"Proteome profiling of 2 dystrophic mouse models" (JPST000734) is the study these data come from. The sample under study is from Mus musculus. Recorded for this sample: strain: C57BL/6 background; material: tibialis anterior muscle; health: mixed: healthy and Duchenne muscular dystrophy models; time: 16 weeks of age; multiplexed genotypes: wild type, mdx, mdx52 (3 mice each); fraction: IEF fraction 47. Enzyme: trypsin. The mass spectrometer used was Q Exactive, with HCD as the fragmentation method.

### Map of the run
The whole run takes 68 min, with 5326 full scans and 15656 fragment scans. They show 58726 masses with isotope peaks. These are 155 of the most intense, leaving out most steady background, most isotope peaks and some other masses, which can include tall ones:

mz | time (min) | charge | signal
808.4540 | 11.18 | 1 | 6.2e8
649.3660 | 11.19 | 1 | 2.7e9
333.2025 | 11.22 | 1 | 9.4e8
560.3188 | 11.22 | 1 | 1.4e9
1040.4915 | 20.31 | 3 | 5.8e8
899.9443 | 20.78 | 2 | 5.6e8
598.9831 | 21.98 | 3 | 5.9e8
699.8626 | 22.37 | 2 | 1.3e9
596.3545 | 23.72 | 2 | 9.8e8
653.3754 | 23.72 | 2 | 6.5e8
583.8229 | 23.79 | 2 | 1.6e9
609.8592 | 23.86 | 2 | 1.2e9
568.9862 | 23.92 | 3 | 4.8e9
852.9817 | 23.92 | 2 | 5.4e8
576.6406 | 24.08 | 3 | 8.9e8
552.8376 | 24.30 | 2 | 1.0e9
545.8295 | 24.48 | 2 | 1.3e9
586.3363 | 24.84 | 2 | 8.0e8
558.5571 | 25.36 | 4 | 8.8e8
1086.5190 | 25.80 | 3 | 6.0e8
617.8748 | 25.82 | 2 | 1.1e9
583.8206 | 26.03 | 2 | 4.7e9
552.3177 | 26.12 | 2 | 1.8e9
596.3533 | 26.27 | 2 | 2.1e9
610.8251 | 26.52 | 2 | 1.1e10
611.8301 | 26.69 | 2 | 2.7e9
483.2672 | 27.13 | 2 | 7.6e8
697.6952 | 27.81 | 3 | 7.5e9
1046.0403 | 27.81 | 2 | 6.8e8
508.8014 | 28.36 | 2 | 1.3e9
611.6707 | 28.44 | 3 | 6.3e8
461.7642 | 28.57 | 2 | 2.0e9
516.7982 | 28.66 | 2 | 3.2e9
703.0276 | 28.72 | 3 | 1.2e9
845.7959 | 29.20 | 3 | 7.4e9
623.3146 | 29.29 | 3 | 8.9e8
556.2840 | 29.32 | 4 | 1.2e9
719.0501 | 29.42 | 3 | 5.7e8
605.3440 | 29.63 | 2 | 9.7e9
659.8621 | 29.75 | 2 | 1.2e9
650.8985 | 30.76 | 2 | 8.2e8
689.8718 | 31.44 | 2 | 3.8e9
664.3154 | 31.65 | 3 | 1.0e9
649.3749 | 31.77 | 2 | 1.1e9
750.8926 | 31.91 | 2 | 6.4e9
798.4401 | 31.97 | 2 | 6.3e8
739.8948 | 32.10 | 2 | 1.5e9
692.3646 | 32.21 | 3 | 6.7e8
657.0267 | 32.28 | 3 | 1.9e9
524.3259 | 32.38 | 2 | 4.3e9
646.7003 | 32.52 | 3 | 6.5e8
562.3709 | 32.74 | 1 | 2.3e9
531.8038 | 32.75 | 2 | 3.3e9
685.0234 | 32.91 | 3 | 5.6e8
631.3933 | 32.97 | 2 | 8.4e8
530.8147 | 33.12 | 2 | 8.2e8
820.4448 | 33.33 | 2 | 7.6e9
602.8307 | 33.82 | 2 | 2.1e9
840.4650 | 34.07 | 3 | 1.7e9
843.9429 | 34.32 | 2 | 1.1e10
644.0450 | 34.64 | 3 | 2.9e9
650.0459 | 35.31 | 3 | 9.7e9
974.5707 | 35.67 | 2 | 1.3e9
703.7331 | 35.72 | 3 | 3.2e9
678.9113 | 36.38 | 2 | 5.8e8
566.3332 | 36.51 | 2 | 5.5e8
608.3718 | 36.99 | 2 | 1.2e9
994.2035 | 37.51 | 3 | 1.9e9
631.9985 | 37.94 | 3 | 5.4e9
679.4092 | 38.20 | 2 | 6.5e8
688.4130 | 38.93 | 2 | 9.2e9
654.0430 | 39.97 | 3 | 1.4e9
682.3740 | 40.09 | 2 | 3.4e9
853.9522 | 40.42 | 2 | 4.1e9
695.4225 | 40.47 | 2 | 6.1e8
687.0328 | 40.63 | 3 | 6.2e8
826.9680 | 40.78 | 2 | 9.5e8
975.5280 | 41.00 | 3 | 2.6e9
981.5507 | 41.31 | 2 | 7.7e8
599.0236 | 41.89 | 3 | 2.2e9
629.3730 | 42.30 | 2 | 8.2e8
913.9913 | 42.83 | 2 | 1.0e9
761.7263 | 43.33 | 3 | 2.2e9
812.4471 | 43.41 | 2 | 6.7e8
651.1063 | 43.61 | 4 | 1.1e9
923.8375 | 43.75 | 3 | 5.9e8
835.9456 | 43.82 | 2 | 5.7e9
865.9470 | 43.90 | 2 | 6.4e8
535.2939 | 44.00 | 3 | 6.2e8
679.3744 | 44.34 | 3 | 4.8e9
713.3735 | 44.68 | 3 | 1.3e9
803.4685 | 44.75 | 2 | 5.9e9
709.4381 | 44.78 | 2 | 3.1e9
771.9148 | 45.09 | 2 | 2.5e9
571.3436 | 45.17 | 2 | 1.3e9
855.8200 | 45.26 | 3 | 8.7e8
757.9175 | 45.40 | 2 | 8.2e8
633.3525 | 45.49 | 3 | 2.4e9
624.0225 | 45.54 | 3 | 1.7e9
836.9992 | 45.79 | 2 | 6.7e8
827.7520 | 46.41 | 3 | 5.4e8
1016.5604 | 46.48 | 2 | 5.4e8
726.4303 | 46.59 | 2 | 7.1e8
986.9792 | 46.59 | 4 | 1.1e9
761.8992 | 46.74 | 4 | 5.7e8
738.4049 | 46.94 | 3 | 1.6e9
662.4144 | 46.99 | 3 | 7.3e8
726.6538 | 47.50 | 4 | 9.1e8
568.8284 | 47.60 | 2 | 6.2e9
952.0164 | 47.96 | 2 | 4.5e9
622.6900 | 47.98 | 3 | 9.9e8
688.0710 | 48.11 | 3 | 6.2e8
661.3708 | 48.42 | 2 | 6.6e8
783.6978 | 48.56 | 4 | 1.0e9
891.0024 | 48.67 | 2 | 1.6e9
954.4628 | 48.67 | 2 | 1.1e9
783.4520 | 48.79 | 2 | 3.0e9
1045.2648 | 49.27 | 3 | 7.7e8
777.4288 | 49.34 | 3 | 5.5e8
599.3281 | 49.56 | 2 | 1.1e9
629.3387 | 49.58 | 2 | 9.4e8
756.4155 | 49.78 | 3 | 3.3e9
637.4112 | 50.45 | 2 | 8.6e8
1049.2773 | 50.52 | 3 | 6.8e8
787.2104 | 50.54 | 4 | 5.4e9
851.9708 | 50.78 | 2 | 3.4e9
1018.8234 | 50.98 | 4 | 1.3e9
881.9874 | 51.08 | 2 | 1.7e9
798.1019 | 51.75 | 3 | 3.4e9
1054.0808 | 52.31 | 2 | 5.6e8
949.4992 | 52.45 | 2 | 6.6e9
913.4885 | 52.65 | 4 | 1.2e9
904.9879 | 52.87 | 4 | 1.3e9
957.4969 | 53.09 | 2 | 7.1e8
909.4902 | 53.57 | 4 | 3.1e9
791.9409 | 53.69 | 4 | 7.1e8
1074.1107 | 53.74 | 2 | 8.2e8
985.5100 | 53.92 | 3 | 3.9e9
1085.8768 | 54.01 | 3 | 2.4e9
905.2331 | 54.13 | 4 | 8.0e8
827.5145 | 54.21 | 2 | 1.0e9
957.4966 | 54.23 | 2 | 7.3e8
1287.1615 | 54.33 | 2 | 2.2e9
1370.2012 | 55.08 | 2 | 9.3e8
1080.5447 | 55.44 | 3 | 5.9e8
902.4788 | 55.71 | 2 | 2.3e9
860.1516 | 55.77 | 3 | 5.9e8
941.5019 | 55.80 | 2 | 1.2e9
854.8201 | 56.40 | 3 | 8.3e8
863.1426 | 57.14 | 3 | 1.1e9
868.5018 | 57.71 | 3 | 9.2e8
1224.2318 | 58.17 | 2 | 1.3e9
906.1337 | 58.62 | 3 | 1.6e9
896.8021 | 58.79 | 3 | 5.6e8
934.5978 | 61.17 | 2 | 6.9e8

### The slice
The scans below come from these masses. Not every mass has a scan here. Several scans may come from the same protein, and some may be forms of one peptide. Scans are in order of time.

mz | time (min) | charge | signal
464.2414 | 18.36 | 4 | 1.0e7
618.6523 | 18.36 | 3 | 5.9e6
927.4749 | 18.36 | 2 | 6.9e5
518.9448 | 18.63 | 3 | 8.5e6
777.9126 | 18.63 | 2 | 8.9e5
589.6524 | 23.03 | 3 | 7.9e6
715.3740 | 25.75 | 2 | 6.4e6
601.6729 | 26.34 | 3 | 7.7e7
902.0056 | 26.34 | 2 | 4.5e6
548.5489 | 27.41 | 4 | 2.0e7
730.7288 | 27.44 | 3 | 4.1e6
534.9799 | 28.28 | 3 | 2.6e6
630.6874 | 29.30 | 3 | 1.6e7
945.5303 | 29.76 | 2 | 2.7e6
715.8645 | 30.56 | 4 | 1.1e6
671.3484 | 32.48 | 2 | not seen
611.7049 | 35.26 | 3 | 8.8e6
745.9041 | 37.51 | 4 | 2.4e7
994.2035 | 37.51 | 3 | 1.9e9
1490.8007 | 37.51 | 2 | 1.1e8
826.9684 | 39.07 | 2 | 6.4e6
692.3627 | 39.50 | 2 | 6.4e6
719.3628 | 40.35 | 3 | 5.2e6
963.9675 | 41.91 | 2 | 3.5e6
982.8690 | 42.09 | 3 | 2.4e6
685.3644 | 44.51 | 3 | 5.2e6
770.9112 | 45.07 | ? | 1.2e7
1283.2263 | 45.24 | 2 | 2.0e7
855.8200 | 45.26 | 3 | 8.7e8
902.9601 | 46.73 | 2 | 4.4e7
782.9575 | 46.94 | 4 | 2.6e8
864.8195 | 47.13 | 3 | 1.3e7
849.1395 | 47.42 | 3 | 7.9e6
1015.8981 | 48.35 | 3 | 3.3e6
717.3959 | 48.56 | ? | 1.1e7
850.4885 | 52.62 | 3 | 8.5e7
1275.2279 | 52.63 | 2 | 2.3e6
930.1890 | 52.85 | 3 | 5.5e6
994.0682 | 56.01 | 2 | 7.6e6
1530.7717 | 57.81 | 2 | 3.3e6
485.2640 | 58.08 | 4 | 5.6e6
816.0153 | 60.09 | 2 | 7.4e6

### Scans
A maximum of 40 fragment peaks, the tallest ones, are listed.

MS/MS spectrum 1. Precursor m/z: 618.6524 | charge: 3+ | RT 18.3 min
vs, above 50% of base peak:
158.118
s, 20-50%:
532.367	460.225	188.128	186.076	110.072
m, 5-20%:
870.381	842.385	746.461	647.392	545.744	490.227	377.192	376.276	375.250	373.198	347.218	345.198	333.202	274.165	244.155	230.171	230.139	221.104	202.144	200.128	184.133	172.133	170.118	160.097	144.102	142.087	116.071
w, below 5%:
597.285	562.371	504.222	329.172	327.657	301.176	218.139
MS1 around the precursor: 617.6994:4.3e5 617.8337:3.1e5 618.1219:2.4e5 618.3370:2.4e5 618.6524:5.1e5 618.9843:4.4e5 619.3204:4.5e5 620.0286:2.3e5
Plausible peptides:
- [+229.1629]-DDHGSEHTVDGVK[+229.1629] | 0.99
Fragment matches:
Imm-H: 110.072
whole tag: 230.171
b4++: 327.657
b1: 345.198
y1: 376.276
b2: 460.225
b7++: 504.222
y3: 532.367
b8-H2O++: 545.744
b3: 597.285
y4: 647.392
y5: 746.461
a6: 842.385
b6: 870.381

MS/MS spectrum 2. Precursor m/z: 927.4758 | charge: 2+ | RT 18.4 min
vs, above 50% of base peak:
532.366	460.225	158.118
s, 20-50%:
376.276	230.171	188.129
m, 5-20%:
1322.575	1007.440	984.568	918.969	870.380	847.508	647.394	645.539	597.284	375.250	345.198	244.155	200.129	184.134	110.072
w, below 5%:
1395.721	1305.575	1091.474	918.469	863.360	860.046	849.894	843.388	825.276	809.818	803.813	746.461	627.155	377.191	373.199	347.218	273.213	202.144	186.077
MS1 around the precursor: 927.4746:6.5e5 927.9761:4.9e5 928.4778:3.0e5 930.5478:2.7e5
The same neutral mass as scan 1, in a different charge state and at about the same time. Shared peaks include that scan's b1, b2, b3, b6, y1, y3, y4 and y5.
Plausible peptides:
- [+229.1629]-DDHGSEHTVDGVK[+229.1629] | 0.99
Fragment matches:
Imm-H: 110.072
whole tag: 230.171
b1: 345.198
y1: 376.276
b2: 460.225
y3: 532.366
b3: 597.284
y4: 647.394
y5: 746.461
y6: 847.508
b6: 870.380
parent-H2O++: 918.469
parent-NH3++: 918.969
y7: 984.568
b7: 1007.440
b10: 1322.575

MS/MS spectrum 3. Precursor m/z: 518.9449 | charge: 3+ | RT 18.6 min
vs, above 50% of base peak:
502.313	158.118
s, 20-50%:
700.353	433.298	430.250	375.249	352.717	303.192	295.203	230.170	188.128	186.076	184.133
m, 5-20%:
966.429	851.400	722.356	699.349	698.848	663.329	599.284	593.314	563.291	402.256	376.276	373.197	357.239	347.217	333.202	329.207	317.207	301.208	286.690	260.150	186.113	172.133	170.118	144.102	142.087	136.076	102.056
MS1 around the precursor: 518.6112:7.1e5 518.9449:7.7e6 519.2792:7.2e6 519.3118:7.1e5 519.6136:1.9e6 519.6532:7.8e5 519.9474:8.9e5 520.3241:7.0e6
Plausible peptides:
- [+229.1629]-AEYEEDRGK[+229.1629] | 0.99
Fragment matches:
Imm-E: 102.056
Imm-Y: 136.076
whole tag: 230.170
y3-NH3++: 286.690
y3++: 295.203
b1: 301.208
y4++: 352.717
y1: 376.276
a2: 402.256
b2: 430.250
y2: 433.298
y7++: 563.291
b3: 593.314
b4: 722.356
b5: 851.400
b6: 966.429

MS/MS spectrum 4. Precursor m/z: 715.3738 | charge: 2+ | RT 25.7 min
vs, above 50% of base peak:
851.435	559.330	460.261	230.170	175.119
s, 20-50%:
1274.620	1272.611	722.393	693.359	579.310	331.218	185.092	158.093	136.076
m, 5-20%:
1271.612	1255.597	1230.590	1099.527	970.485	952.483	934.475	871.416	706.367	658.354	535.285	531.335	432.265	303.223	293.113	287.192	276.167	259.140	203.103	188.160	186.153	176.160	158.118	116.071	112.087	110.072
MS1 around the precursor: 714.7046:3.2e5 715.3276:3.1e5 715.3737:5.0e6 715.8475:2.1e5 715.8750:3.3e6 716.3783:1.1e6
Plausible peptides:
- [+229.1629]-TEVYETTTTR | 0.99
Fragment matches:
Imm-R-NH3: 112.087
Imm-Y: 136.076
y1-NH3: 158.093
y1: 175.119
TT-H2O internal: 185.092
TT internal: 203.103
whole tag: 230.170
y2-NH3: 259.140
y2: 276.167
YE internal: 293.113
a1: 303.223
b1: 331.218
a2: 432.265
b2: 460.261
a3: 531.335
b3: 559.330
y5: 579.310
parent-H2O++: 706.367
b4: 722.393
b5: 851.435
y7: 871.416
b6-H2O: 934.475
b6: 952.483
y8: 970.485
y9: 1099.527

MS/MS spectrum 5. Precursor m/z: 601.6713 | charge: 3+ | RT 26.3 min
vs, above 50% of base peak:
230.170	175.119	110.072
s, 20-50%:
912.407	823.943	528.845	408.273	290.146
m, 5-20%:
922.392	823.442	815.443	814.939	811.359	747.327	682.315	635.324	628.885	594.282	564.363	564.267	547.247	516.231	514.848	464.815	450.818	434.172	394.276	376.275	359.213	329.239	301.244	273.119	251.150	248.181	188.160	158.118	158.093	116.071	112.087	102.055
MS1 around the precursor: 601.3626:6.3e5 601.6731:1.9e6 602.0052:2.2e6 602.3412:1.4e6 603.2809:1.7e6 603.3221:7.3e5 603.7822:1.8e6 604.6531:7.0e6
Plausible peptides:
- [+229.1629]-VK[+229.1629]ELQAEQEDR | 0.99
Fragment matches:
Imm-E: 102.055
Imm-R-NH3: 112.087
y1-NH3: 158.093
y1: 175.119
whole tag: 230.170
y2-NH3: 273.119
y2: 290.146
a1: 301.244
b1: 329.239
b3++: 408.273
b4++: 464.815
b5++: 528.845
y4: 547.247
b6++: 564.363
b7++: 628.885
y6: 747.327

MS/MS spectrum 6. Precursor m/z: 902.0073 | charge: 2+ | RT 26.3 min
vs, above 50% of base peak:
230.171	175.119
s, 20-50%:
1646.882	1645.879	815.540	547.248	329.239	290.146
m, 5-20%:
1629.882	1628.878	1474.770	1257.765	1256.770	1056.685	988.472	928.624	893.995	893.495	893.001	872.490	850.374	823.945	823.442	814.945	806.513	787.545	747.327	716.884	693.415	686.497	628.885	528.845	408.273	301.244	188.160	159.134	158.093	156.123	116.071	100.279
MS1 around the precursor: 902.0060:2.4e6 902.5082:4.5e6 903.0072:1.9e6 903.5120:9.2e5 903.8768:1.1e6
The same neutral mass as scan 5, in a different charge state and at about the same time. The peaks in common include that scan's b1, b5++, b7++, y1, y2, y4 and y6.
Plausible peptides:
- [+229.1629]-VK[+229.1629]ELQAEQEDR | 0.99
Fragment matches:
y1-NH3: 158.093
y1: 175.119
whole tag: 230.171
y2: 290.146
a1: 301.244
b1: 329.239
b5++: 528.845
y4: 547.248
b7++: 628.885
b2: 686.497
y6: 747.327
a3: 787.545
b10++: 814.945
b3: 815.540
parent-H2O++: 893.001
parent-NH3++: 893.495
parent-NH3++ 13C: 893.995
b4: 928.624
y8: 988.472
b5: 1056.685
b7: 1256.770
b7 13C: 1257.765
y10: 1474.770
b10: 1628.878
b10 13C: 1629.882

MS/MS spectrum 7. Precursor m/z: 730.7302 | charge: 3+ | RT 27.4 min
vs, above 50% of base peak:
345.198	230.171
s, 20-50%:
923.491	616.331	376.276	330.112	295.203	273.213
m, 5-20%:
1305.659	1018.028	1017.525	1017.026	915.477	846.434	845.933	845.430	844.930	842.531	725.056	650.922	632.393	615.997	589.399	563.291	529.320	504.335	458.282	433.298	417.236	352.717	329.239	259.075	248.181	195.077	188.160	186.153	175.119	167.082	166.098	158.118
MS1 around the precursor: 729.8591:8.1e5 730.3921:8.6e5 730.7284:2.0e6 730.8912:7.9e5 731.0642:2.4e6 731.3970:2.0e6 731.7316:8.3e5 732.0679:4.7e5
Compared with scan 3, the neutral mass is about 635.36 Da heavier. Shared peaks include scan 3's y1, y2, y3++, y4++ and y7++.
Plausible peptides:
- [+229.1629]-N[+0.9840]YK[+229.1629]AEYEEDRGK[+229.1629] | 0.98
Fragment matches:
whole tag: 230.171
y3++: 295.203
b1: 345.198
y4++: 352.717
y1: 376.276
y5++: 417.236
y2: 433.298
y7++: 563.291
y3: 589.399
y11+++: 615.997
y11+++ 13C: 616.331
parent-NH3+++: 725.056
y11++: 923.491

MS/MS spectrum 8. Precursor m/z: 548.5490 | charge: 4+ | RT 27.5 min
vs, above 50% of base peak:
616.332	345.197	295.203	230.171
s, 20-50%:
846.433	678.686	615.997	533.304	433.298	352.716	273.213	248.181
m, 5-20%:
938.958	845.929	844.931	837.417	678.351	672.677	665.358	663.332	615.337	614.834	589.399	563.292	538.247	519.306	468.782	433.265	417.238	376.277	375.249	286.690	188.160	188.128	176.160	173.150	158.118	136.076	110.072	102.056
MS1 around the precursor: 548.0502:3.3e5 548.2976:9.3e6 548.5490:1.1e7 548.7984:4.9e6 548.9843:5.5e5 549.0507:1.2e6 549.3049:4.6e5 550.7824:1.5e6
Plausible peptides:
- [+229.1629]-N[+0.9840]YK[+229.1629]AEYEEDRGK[+229.1629] with an M+1 precursor | 0.90
Fragment matches:
Imm-E: 102.056
Imm-Y: 136.076
whole tag: 230.171
y3-NH3++: 286.690
y3++: 295.203
b1: 345.197
y4++: 352.716
y1: 376.277
y5++: 417.238
b3++: 433.265
y2: 433.298
b4++: 468.782
b5++: 533.304
y7++: 563.292
y3: 589.399
b6++: 614.834
b6++ 13C: 615.337
y11+++: 615.997
y11+++ 13C: 616.332
y9++: 663.332

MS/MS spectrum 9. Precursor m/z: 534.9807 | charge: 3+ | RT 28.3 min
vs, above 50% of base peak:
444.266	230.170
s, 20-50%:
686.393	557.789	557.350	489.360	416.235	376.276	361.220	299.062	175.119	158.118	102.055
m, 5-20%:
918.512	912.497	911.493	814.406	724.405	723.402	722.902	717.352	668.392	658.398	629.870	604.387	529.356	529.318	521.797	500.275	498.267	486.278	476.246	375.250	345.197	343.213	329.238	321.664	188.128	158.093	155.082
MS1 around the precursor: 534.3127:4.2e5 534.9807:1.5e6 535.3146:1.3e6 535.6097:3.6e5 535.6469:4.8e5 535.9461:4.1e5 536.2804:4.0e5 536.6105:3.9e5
Plausible peptides:
- [+229.1629]-DALRGQEDLK[+229.1629] | 0.99
Fragment matches:
Imm-E: 102.055
whole tag: 230.170
b4++: 343.213
b1: 345.197
y1: 376.276
b2: 416.235
y2: 489.360
b7++: 500.275
b3: 529.318
b8++: 557.789
y3: 604.387
y9++: 629.870
b4-NH3: 668.392
y6: 918.512

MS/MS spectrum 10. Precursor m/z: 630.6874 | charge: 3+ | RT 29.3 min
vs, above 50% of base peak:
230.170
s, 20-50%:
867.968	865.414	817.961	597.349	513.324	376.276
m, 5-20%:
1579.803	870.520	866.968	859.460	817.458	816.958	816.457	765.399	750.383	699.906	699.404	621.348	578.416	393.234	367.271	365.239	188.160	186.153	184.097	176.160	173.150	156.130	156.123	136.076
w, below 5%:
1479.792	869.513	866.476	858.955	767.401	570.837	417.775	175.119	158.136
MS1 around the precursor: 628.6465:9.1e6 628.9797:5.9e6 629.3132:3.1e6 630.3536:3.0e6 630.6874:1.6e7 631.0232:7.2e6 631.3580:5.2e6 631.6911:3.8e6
Plausible peptides:
- [+229.1629]-YK[+100.0160]EDYEK[+229.1629]K[+229.1629] | 0.90
Fragment matches:
Imm-Y: 136.076
whole tag: 230.170
a1: 365.239
y2++: 367.271
y1: 376.276
b1: 393.234
y4++: 513.324
y5++: 570.837
b2: 621.348
b3: 750.383
DYEK[+229.1629] internal: 765.399
b4: 865.414

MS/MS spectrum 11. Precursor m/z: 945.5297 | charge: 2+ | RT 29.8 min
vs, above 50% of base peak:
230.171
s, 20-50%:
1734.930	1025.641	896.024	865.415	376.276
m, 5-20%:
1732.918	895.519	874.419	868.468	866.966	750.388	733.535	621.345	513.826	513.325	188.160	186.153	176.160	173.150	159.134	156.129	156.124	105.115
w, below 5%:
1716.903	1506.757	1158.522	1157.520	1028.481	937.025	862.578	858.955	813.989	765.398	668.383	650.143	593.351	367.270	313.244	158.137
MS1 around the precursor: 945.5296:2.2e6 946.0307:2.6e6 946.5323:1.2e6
Same neutral mass as scan 10, at another charge and at about the same time. The peaks in common include scan 10's b2, b3, b4, y1 and y4++.
Plausible peptides:
- [+229.1629]-YK[+100.0160]EDYEK[+229.1629]K[+229.1629] | 0.90
Fragment matches:
whole tag: 230.171
y1: 376.276
y4++: 513.325
y4++ 13C: 513.826
a2: 593.351
b2: 621.345
y2: 733.535
b3: 750.388
DYEK[+229.1629] internal: 765.398
y3: 862.578
b4: 865.415
y4: 1025.641
b5: 1028.481
b6: 1157.520
b6 13C: 1158.522

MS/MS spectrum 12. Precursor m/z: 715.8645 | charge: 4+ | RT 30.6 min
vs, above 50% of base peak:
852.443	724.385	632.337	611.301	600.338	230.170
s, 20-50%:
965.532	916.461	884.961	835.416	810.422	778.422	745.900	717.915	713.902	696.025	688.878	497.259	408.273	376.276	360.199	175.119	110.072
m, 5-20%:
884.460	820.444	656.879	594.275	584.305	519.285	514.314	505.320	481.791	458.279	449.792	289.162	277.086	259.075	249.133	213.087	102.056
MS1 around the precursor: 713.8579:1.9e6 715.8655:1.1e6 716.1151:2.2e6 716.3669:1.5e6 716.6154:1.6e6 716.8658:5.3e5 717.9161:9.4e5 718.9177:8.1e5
Plausible peptides:
- [+229.1629]-K[+100.0160]K[+229.1629]M[+15.9949]EGDLNEMEIQLNHSNR | 0.90
Fragment matches:
Imm-E: 102.056
Imm-H: 110.072
y1: 175.119
whole tag: 230.170
y2: 289.162
b2++: 408.273
b1: 458.279
b3++: 481.791
b6++: 632.337
b7++: 688.878
b8++: 745.900
b9++: 810.422

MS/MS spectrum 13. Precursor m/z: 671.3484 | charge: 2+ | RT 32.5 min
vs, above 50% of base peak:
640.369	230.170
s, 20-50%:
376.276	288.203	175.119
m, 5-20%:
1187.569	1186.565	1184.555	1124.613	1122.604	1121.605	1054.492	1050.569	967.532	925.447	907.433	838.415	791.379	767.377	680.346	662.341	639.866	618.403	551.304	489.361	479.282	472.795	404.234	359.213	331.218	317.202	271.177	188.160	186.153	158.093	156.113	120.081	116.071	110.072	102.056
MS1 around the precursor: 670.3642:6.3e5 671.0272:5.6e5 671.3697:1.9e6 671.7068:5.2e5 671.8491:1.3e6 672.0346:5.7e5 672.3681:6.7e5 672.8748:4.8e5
Plausible peptides:
- [+229.1629]-SSFESASELR | 0.99
Fragment matches:
Imm-E: 102.056
Imm-F: 120.081
y1-NH3: 158.093
y1: 175.119
whole tag: 230.170
y2-NH3: 271.177
y2: 288.203
b1: 317.202
b2: 404.234
b3: 551.304
y6: 662.341
b4: 680.346
b5: 767.377
b6: 838.415
b7-H2O: 907.433
b7: 925.447
b8: 1054.492

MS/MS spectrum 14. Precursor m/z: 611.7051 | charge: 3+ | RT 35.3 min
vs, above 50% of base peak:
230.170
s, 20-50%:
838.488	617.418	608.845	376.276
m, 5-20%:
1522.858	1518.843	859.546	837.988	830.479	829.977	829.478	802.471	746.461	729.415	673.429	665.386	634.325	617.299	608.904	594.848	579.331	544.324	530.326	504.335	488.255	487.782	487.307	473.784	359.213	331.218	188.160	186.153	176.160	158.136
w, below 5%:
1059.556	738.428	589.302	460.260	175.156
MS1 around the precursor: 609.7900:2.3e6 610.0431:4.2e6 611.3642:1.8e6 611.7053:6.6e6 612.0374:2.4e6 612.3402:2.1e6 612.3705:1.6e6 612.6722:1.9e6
Plausible peptides:
- [+229.1629]-EEEK[+229.1629]LELQK[+229.1629] | 0.99
Fragment matches:
whole tag: 230.170
a1: 331.218
b1: 359.213
y1: 376.276
a2: 460.260
y2-NH3: 487.307
b4++: 487.782
b2: 488.255
y2: 504.335
b5++: 544.324
a3: 589.302
b6++: 608.845
y6++: 608.904
b3: 617.299
y3: 617.418
b7++: 665.386
y7++: 673.429
b8++: 729.415
y4: 746.461
y5: 859.546

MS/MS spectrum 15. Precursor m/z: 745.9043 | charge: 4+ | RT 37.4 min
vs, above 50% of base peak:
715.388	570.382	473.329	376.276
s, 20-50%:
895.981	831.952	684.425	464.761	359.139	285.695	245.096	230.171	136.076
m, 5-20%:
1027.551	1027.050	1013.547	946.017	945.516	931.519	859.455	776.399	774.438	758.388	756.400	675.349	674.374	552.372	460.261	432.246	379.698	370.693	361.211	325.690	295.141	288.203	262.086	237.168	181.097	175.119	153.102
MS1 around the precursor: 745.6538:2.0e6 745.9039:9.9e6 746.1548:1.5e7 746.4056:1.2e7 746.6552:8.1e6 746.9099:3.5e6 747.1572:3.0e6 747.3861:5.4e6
Plausible peptides:
- [+229.1629]-TEGGTTVTVK[+229.1629]DDQVYPM[+15.9949]NPPK[+229.1629] | 0.99
Fragment matches:
Imm-Y: 136.076
whole tag: 230.171
y2++: 237.168
PM[+15.9949] internal: 245.096
M[+15.9949]N internal: 262.086
y3++: 285.695
PM[+15.9949]N internal: 359.139
y1: 376.276
b2: 460.261
y6++: 464.761
y2: 473.329
y3-H2O: 552.372
y3: 570.382
b5: 675.349
y4: 684.425
b6-H2O: 758.388
b11++: 774.438
b6: 776.399
b12++: 831.952
b13++: 895.981
b14++: 945.516
b14++ 13C: 946.017
b15++: 1027.050
b15++ 13C: 1027.551

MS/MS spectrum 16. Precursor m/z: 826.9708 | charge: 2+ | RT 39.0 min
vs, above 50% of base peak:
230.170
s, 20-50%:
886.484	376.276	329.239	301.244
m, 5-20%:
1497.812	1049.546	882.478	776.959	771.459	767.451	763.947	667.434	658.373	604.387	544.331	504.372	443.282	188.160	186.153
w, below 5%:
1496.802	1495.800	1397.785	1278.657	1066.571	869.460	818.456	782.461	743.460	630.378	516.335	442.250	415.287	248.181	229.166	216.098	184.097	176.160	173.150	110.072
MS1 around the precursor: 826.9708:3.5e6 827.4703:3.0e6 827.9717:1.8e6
Plausible peptides:
- [+229.1629]-VNTNLDYK[+100.0160]K[+229.1629] | 0.90
Fragment matches:
NT internal: 216.098
whole tag: 230.170
a1: 301.244
b1: 329.239
y1: 376.276
a2: 415.287
b2: 443.282
a3: 516.335
b3: 544.331
y2: 604.387
a4: 630.378
b4: 658.373
a5: 743.460
y3: 767.451
b5: 771.459
parent-NH3++: 818.456
b6-NH3: 869.460
y4: 882.478
b6: 886.484
b7: 1049.546

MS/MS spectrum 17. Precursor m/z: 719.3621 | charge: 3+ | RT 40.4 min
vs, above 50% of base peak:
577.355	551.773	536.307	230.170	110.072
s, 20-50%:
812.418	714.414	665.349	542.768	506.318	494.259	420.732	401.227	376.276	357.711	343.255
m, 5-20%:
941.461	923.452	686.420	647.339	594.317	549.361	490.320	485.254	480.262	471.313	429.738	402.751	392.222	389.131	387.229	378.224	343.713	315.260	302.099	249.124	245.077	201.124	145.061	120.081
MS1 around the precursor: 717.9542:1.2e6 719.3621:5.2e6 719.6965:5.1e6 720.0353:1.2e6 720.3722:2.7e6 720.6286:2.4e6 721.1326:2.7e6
Plausible peptides:
- [+229.1629]-IYAHSGEDIEFEC[+57.0215]K[+229.1629] | 0.99
Fragment matches:
Imm-H: 110.072
Imm-F: 120.081
SG internal: 145.061
whole tag: 230.170
ED internal: 245.077
GED internal: 302.099
a1: 315.260
b1: 343.255
b4++: 357.711
y1: 376.276
SGED internal: 389.131
b5-H2O++: 392.222
b5++: 401.227
b6-H2O++: 420.732
b6++: 429.738
b7-H2O++: 485.254
b7++: 494.259
b2: 506.318
y2: 536.307
b8-H2O++: 542.768
a3: 549.361
b8++: 551.773
b3: 577.355
y3-H2O: 647.339
y3: 665.349
a4: 686.420
b4: 714.414
y4: 812.418
y5-H2O: 923.452
y5: 941.461

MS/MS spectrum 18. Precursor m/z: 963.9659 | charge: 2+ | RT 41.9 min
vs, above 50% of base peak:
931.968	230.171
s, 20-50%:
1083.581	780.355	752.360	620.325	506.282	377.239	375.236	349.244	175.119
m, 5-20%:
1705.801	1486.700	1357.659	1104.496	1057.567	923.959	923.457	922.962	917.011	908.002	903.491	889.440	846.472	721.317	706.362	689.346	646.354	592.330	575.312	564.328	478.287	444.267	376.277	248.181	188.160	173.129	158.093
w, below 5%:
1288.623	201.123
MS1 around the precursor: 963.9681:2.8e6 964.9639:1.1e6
Plausible peptides:
- [+229.1629]-FENC[+57.0215]PM[+15.9949]GSLAAESIR | 0.90
- [+229.1629]-FENC[+57.0215]P[+15.9949]MGSLAAESIR | 0.10
Fragment matches (first sequence):
y1-NH3: 158.093
y1: 175.119
whole tag: 230.171
a1: 349.244
y3: 375.236
b1: 377.239
a2: 478.287
b2: 506.282
y5: 575.312
a3: 592.330
b3: 620.325
y6: 646.354
a4: 752.360
b4: 780.355
y8: 846.472
y9: 903.491
parent-CH4SO++: 931.968
y11-CH4SO: 1083.581
b8-CH4SO: 1104.496
b10-CH4SO: 1288.623
y13-CH4SO: 1357.659
y14-CH4SO: 1486.700

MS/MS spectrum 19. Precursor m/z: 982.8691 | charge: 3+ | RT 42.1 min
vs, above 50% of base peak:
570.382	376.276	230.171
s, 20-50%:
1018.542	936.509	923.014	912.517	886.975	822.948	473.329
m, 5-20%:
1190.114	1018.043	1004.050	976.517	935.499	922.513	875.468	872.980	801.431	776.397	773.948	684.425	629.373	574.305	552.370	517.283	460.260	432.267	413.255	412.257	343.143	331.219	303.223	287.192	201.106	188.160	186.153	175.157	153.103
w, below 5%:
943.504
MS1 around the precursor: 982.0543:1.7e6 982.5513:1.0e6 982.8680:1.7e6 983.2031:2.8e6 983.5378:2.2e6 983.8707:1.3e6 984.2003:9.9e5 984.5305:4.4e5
Plausible peptides:
- [+229.1629]-TEGGTTVTVK[+229.1629]D[-18.0106]DQVYPMNPPK[+229.1629] | 0.45
- [+229.1629]-TEGGTTVTVK[+229.1629]DD[-18.0106]QVYPMNPPK[+229.1629] | 0.45
Fragment matches (first sequence):
whole tag: 230.171
a1: 303.223
b1: 331.219
PMN internal: 343.143
y1: 376.276
a2: 432.267
b2: 460.260
y2: 473.329
b3: 517.283
y3-H2O: 552.370
y3: 570.382
b4: 574.305
y4: 684.425
b6: 776.397
b12++: 822.948
b7: 875.468
b13++: 886.975
y6: 912.517
b14++: 936.509
b8: 976.517
b15++: 1018.043
b15++ 13C: 1018.542

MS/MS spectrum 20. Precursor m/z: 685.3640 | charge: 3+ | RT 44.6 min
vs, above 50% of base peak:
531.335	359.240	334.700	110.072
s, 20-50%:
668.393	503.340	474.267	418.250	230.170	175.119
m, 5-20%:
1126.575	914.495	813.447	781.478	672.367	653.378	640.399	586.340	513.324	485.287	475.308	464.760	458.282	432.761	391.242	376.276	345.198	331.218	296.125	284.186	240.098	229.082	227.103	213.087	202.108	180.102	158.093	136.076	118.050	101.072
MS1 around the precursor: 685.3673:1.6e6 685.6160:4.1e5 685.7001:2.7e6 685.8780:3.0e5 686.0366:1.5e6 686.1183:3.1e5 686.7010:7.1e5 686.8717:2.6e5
Plausible peptides:
- [+229.1629]-TSIHIM[+15.9949]PDTPEIN[+0.9840]LAR | 0.99
Fragment matches:
Imm-H: 110.072
y1-NH3: 158.093
y1: 175.119
PD internal: 213.087
PE internal: 227.103
whole tag: 230.170
b1: 331.218
b4++: 334.700
y3: 359.240
b5++: 391.242
b2: 418.250
b6++: 464.760
y4: 474.267
a3: 503.340
b3-H2O: 513.324
b3: 531.335
a4: 640.399
b4: 668.393
b5: 781.478
y7: 813.447
y8: 914.495
y10: 1126.575

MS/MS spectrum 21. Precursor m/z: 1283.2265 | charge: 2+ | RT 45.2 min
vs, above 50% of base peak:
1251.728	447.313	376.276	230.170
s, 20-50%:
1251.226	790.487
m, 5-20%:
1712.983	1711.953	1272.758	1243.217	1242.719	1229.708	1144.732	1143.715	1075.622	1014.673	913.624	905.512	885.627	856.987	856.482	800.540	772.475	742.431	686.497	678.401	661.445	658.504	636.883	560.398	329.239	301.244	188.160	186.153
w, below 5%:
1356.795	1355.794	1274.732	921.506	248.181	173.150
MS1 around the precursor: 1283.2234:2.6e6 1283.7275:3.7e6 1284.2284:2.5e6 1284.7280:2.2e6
Plausible peptides:
- [+229.1629]-VK[+229.1629]NLTEEM[+15.9949]AGLDETIAK[+229.1629] | 0.99
Fragment matches:
whole tag: 230.170
a1: 301.244
b1: 329.239
y1: 376.276
y2: 447.313
y3: 560.398
a2: 658.504
y4: 661.445
b2: 686.497
y5-H2O: 772.475
y5: 790.487
b3: 800.540
a4: 885.627
y6: 905.512
b4: 913.624
b5: 1014.673
y8: 1075.622
b6: 1143.715
parent-CH4SO++: 1251.226
parent-CH4SO++ 13C: 1251.728
b7: 1272.758
b8-CH4SO: 1355.794
b8-CH4SO 13C: 1356.795
b12-CH4SO: 1711.953

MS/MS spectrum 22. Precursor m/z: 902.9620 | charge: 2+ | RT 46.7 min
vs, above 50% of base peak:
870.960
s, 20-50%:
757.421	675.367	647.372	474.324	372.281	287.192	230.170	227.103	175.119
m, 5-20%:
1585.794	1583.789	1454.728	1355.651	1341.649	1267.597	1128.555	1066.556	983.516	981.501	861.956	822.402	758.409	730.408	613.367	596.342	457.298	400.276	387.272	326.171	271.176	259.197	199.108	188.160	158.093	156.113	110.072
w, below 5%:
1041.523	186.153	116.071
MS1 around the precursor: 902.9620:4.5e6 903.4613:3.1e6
Plausible peptides:
- [+229.1629]-GIGW[+31.9898]M[+15.9949]PEGSPEVLR | 0.90
Fragment matches:
y1-NH3: 158.093
y1: 175.119
PE-CO internal: 199.108
PE internal: 227.103
whole tag: 230.170
a1: 259.197
y2-NH3: 271.176
b1: 287.192
PEV internal: 326.171
a2: 372.281
y3: 387.272
b2: 400.276
b3: 457.298
y5-NH3: 596.342
y5: 613.367
a4: 647.372
b4: 675.367
y7: 757.421
b5-CH4SO: 758.409
b5: 822.402
parent-CH4SO++: 870.960
y9: 983.516
b8-CH4SO: 1041.523
y10-CH4SO: 1066.556
b9-CH4SO: 1128.555
y12-CH4SO: 1341.649
y13-CH4SO: 1454.728

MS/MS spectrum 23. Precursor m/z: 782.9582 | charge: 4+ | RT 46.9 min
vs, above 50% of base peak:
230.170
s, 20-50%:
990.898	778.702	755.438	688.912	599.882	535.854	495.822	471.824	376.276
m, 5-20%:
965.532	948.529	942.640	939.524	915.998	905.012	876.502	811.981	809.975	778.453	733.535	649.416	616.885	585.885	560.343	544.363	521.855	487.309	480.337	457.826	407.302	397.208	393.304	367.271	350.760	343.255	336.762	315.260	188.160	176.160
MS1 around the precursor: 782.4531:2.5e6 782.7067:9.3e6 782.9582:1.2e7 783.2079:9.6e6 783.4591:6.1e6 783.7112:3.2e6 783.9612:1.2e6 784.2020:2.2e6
Plausible peptides: unassigned

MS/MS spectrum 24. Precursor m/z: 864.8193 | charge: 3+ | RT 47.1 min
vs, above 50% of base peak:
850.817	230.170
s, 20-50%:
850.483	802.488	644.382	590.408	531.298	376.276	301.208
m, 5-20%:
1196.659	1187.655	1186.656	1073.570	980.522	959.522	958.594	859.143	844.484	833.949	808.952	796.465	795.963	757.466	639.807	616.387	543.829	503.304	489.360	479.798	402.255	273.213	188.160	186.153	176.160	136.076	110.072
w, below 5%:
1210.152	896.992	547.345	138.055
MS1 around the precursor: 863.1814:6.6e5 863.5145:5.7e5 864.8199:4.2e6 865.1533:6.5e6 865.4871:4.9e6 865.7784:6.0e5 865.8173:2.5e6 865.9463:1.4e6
Plausible peptides:
- [+229.1629]-ATEILSDNIYR[+0.9840]QRPDTLK[+229.1629] | 0.98
Fragment matches:
Imm-Y: 136.076
whole tag: 230.170
a1: 273.213
b1: 301.208
y1: 376.276
b2: 402.255
y6++: 479.798
y2: 489.360
a3: 503.304
b3: 531.298
y7++: 543.829
y3: 590.408
a4: 616.387
b4: 644.382
b5: 757.466
y5: 802.488
y11-NH3++: 808.952
parent-NH3+++: 859.143
y6: 958.594
b7: 959.522
b8: 1073.570
b9: 1186.656
b9 13C: 1187.655

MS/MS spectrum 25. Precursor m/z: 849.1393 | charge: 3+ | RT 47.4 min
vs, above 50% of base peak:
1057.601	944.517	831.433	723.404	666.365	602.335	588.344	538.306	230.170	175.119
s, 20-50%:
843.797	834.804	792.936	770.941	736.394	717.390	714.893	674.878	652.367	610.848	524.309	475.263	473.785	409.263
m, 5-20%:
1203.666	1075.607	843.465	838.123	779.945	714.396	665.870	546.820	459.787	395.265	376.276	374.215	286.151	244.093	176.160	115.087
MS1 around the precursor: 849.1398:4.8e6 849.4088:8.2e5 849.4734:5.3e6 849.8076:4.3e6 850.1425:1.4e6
Plausible peptides:
- [+229.1629]-TK[+229.1629]EEEQQR[+0.9840]LINELTAQR | 0.90
Fragment matches:
y1: 175.119
whole tag: 230.170
NE internal: 244.093
y2-NH3: 286.151
y3: 374.215
b3++: 409.263
b4++: 473.785
y4: 475.263
b5++: 538.306
y5: 588.344
b6++: 602.335
b7++: 666.365
y6: 717.390
b8-NH3++: 736.394
b9-NH3++: 792.936
y7: 831.433
parent-NH3+++: 843.465
parent-NH3+++ 13C: 843.797
y8: 944.517
y9: 1057.601
b5: 1075.607
b6: 1203.666

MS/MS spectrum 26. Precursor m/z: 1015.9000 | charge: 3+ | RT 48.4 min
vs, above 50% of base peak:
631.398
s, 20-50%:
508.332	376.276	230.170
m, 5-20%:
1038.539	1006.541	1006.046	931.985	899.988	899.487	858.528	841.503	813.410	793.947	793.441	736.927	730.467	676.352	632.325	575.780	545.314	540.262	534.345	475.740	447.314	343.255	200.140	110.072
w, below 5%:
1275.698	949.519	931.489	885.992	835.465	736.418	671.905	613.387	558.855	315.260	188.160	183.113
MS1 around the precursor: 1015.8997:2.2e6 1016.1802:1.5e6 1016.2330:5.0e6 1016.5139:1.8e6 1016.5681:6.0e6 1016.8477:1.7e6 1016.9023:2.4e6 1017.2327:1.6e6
Plausible peptides:
- [+229.1629]-LSLK[+229.1629]DTPEENM[+15.9949]EVNIQVPSAK[+229.1629] | 0.99
Fragment matches:
whole tag: 230.170
a1: 315.260
b1: 343.255
y1: 376.276
y2: 447.314
b5++: 508.332
y3: 534.345
b6++: 558.855
y4-H2O: 613.387
y4: 631.398
b8++: 671.905
y5: 730.467
b9++: 736.418
b9++ 13C: 736.927
b10++: 793.441
b10++ 13C: 793.947
y6-NH3: 841.503
y6: 858.528
b12++: 931.489
b12++ 13C: 931.985

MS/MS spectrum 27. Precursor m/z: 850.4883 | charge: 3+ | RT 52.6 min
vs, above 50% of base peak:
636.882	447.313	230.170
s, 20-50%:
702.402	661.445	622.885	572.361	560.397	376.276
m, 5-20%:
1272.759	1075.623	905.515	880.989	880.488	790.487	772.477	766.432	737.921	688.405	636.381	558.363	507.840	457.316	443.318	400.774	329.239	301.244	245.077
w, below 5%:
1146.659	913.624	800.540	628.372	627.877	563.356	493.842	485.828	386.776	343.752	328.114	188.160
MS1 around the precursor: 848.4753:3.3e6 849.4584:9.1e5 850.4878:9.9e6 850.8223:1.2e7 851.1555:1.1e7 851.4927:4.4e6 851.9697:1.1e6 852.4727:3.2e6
Compared with scan 21, this peptide measures about 16.00 Da lighter. Recurring here: scan 21's b7, y1, y2, y3, y4, y5, y6 and y8.
Plausible peptides:
- [+229.1629]-VK[+229.1629]NLTEEMAGLDETIAK[+229.1629] | 0.99
Fragment matches:
whole tag: 230.170
DE internal: 245.077
a1: 301.244
b1: 329.239
b2++: 343.752
y1: 376.276
b3++: 400.774
y2: 447.313
b4++: 457.316
b5++: 507.840
y3: 560.397
b6-H2O++: 563.356
b6++: 572.361
b7-H2O++: 627.877
b7-NH3++: 628.372
b7++: 636.882
y4: 661.445
b8++: 702.402
b9++: 737.921
b10++: 766.432
y5-H2O: 772.477
y5: 790.487
b3: 800.540
b12++: 880.488
b12++ 13C: 880.989
y6: 905.515
b4: 913.624
y8: 1075.623
y9: 1146.659
b7: 1272.759

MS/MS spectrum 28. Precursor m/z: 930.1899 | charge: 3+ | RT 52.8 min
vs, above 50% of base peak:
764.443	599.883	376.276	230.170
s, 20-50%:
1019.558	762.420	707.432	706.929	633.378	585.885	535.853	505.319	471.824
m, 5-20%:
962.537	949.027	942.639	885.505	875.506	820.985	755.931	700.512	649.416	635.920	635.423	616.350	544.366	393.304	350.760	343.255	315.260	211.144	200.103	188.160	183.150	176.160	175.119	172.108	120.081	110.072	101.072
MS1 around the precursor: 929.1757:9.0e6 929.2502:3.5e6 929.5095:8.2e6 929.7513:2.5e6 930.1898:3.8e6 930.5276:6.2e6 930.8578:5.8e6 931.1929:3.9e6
Plausible peptides:
- [+229.1629]-IK[+229.1629]LEQQVDDLEGSLEQEK[+229.1629] | 0.99
Fragment matches:
Imm-Q: 101.072
whole tag: 230.170
a1: 315.260
b1: 343.255
b2++: 350.760
y1: 376.276
b4++: 471.824
y2: 505.319
b5++: 535.853
b6++: 599.883
y3-NH3: 616.350
y3: 633.378
b7++: 649.416
b2: 700.512
b8++: 706.929
b8++ 13C: 707.432
b9-NH3++: 755.931
y4: 762.420
b9++: 764.443
b10++: 820.985
y5: 875.506
b11++: 885.505
b4: 942.639
b13-NH3++: 949.027
y6: 962.537
y7: 1019.558

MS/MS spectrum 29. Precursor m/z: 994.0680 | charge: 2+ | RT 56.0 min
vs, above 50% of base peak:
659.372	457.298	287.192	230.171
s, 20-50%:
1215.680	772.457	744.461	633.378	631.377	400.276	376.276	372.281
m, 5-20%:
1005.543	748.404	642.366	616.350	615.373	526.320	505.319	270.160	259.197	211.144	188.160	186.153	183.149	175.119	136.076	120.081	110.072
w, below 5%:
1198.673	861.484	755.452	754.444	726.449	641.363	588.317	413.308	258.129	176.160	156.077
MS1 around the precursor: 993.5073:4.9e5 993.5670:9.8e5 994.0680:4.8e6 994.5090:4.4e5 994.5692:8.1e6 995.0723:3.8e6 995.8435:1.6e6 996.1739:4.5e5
Plausible peptides:
- [+229.1629]-GIGW[+15.9949]IPIGSLDQEK[+229.1629] | 0.90
Fragment matches:
IP-CO internal: 183.149
IP internal: 211.144
whole tag: 230.171
a1: 259.197
b1: 287.192
a2: 372.281
y1: 376.276
b2: 400.276
b3: 457.298
y2: 505.319
y3-H2O: 615.373
y3-NH3: 616.350
a4: 631.377
y3: 633.378
b4-H2O: 641.363
b4: 659.372
a5: 744.461
y4: 748.404
b5-H2O: 754.444
b5: 772.457
y5: 861.484
y7: 1005.543
y9: 1215.680

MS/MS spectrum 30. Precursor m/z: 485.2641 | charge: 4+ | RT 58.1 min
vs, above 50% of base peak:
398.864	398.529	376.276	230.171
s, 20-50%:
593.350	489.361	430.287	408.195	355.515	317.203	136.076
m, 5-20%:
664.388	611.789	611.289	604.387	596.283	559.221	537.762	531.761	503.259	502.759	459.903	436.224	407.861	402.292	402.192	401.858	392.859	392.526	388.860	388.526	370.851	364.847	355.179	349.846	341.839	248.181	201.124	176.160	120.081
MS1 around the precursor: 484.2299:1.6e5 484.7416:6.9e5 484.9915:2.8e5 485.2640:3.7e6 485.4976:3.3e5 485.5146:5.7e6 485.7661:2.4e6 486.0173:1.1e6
Plausible peptides:
- [+229.1629]-SIYAVFGSEIDLK[+229.1629] with a calcium ion in place of two protons (+37.947 Da); the site is not settled | 0.90
Fragment matches:
Imm-F: 120.081
Imm-Y: 136.076
whole tag: 230.171
b1: 317.203
y1: 376.276
a2: 402.292
b2: 430.287
y2: 489.361
b3: 593.350
y3: 604.387
b4: 664.388

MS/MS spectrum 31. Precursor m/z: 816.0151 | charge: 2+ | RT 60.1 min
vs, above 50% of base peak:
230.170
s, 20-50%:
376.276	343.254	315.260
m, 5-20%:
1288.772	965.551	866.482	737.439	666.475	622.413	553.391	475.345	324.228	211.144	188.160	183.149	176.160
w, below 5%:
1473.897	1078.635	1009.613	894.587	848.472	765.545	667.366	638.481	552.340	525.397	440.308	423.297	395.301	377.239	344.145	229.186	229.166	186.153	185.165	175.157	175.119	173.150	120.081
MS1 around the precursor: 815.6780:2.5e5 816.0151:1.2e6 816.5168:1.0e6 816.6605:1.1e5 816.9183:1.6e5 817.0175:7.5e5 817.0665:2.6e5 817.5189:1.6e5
Plausible peptides:
- [+229.1629]-LPLIVEDFVK[+229.1629] | 0.99
Fragment matches:
Imm-F: 120.081
PL-CO internal: 183.149
PL internal: 211.144
whole tag: 230.170
a1: 315.260
PLI internal: 324.228
b1: 343.254
VED internal: 344.145
y1: 376.276
PLIV internal: 423.297
b2: 440.308
y2: 475.345
a3: 525.397
PLIVE internal: 552.340
b3: 553.391
y3: 622.413
a4: 638.481
b4: 666.475
PLIVED internal: 667.366
y4: 737.439
b5: 765.545
y5-H2O: 848.472
y5: 866.482
b6: 894.587
y6: 965.551
b7: 1009.613
y7: 1078.635
y9: 1288.772

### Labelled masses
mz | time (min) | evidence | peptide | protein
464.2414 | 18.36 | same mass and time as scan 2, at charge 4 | [+229.1629]-DDHGSEHTVDGVK[+229.1629] | Ca3
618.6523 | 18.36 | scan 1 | [+229.1629]-DDHGSEHTVDGVK[+229.1629] | Ca3
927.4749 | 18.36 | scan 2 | [+229.1629]-DDHGSEHTVDGVK[+229.1629] | Ca3
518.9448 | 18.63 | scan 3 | [+229.1629]-AEYEEDRGK[+229.1629] | Neb
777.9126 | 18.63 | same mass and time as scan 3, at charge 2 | [+229.1629]-AEYEEDRGK[+229.1629] | Neb
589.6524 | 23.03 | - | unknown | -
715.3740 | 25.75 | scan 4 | [+229.1629]-TEVYETTTTR | Neb
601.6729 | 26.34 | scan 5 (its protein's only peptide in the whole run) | [+229.1629]-VK[+229.1629]ELQAEQEDR | Hdlbp (rests on one peptide)
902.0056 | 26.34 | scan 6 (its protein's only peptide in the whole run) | [+229.1629]-VK[+229.1629]ELQAEQEDR | Hdlbp (rests on one peptide)
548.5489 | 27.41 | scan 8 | [+229.1629]-N[+0.9840]YK[+229.1629]AEYEEDRGK[+229.1629] with an M+1 precursor | Neb
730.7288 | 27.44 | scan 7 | [+229.1629]-N[+0.9840]YK[+229.1629]AEYEEDRGK[+229.1629] | Neb
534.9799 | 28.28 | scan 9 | [+229.1629]-DALRGQEDLK[+229.1629] | Myh1 (or a close relative)
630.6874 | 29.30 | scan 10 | [+229.1629]-YK[+100.0160]EDYEK[+229.1629]K[+229.1629] | Neb
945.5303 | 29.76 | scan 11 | [+229.1629]-YK[+100.0160]EDYEK[+229.1629]K[+229.1629] | Neb
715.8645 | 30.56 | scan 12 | [+229.1629]-K[+100.0160]K[+229.1629]M[+15.9949]EGDLNEMEIQLNHSNR | Myh1 (or a close relative)
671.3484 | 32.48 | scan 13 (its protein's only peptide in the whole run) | [+229.1629]-SSFESASELR | Rem1 (rests on one peptide)
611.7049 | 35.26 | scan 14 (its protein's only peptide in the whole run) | [+229.1629]-EEEK[+229.1629]LELQK[+229.1629] | Snrnp200 (rests on one peptide)
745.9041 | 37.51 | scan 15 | [+229.1629]-TEGGTTVTVK[+229.1629]DDQVYPM[+15.9949]NPPK[+229.1629] | Myh1
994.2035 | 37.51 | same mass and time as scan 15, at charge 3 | [+229.1629]-TEGGTTVTVK[+229.1629]DDQVYPM[+15.9949]NPPK[+229.1629] | Myh1
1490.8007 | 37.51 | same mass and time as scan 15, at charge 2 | [+229.1629]-TEGGTTVTVK[+229.1629]DDQVYPM[+15.9949]NPPK[+229.1629] | Myh1
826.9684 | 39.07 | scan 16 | [+229.1629]-VNTNLDYK[+100.0160]K[+229.1629] | Neb
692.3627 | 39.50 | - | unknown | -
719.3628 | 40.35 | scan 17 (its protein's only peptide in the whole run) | [+229.1629]-IYAHSGEDIEFEC[+57.0215]K[+229.1629] | Cfhr2 (rests on one peptide)
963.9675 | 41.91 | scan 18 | [+229.1629]-FENC[+57.0215]PM[+15.9949]GSLAAESIR (site uncertain) | Xirp1
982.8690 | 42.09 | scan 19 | [+229.1629]-TEGGTTVTVK[+229.1629]D[-18.0106]DQVYPMNPPK[+229.1629] (site uncertain) | Myh1
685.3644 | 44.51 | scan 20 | [+229.1629]-TSIHIM[+15.9949]PDTPEIN[+0.9840]LAR | Neb
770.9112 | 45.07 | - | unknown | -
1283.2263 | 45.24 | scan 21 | [+229.1629]-VK[+229.1629]NLTEEM[+15.9949]AGLDETIAK[+229.1629] | Myh1 (or a close relative)
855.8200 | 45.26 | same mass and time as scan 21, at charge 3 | [+229.1629]-VK[+229.1629]NLTEEM[+15.9949]AGLDETIAK[+229.1629] | Myh1 (or a close relative)
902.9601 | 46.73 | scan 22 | [+229.1629]-GIGW[+31.9898]M[+15.9949]PEGSPEVLR | Neb
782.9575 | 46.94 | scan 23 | unknown | -
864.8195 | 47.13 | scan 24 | [+229.1629]-ATEILSDNIYR[+0.9840]QRPDTLK[+229.1629] | Neb
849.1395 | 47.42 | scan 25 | [+229.1629]-TK[+229.1629]EEEQQR[+0.9840]LINELTAQR | Myh1
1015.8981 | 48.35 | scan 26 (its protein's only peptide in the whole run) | [+229.1629]-LSLK[+229.1629]DTPEENM[+15.9949]EVNIQVPSAK[+229.1629] | Ahnak2 (rests on one peptide)
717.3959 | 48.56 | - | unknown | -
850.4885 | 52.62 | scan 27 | [+229.1629]-VK[+229.1629]NLTEEMAGLDETIAK[+229.1629] | Myh1 (or a close relative)
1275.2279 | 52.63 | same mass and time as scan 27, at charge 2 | [+229.1629]-VK[+229.1629]NLTEEMAGLDETIAK[+229.1629] | Myh1 (or a close relative)
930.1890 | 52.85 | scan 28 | [+229.1629]-IK[+229.1629]LEQQVDDLEGSLEQEK[+229.1629] | Myh1 (or a close relative)
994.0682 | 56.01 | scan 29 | [+229.1629]-GIGW[+15.9949]IPIGSLDQEK[+229.1629] | Neb
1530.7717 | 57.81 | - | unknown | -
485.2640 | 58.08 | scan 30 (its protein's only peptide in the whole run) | [+229.1629]-SIYAVFGSEIDLK[+229.1629] with a calcium ion in place of two protons (+37.947 Da); the site is not settled | Cd36 (rests on one peptide)
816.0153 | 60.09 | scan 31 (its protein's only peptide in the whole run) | [+229.1629]-LPLIVEDFVK[+229.1629] | Gatd1 (rests on one peptide)

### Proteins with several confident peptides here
- Scans 3, 4, 7, 8, 10, 11, 16, 20, 22, 24 and 29: 9 peptides of Nebulin (Neb, A0A571BF58). These scans cover residues 29-38, 272-279, 452-463, 1197-1210, 3648-3665, 4603-4616, 4671-4686 and 6300-6308 of its 7523 residues.
- Scans 9, 12, 15, 19, 21, 25, 27 and 28: 6 peptides of Myosin-1 (Myh1, Q5SX40). These scans cover residues 64-84, 982-998, 1032-1049, 1268-1284, 1623-1641 and 1666-1675 of its 1942 residues. 4 of the peptides could also come from a close relative.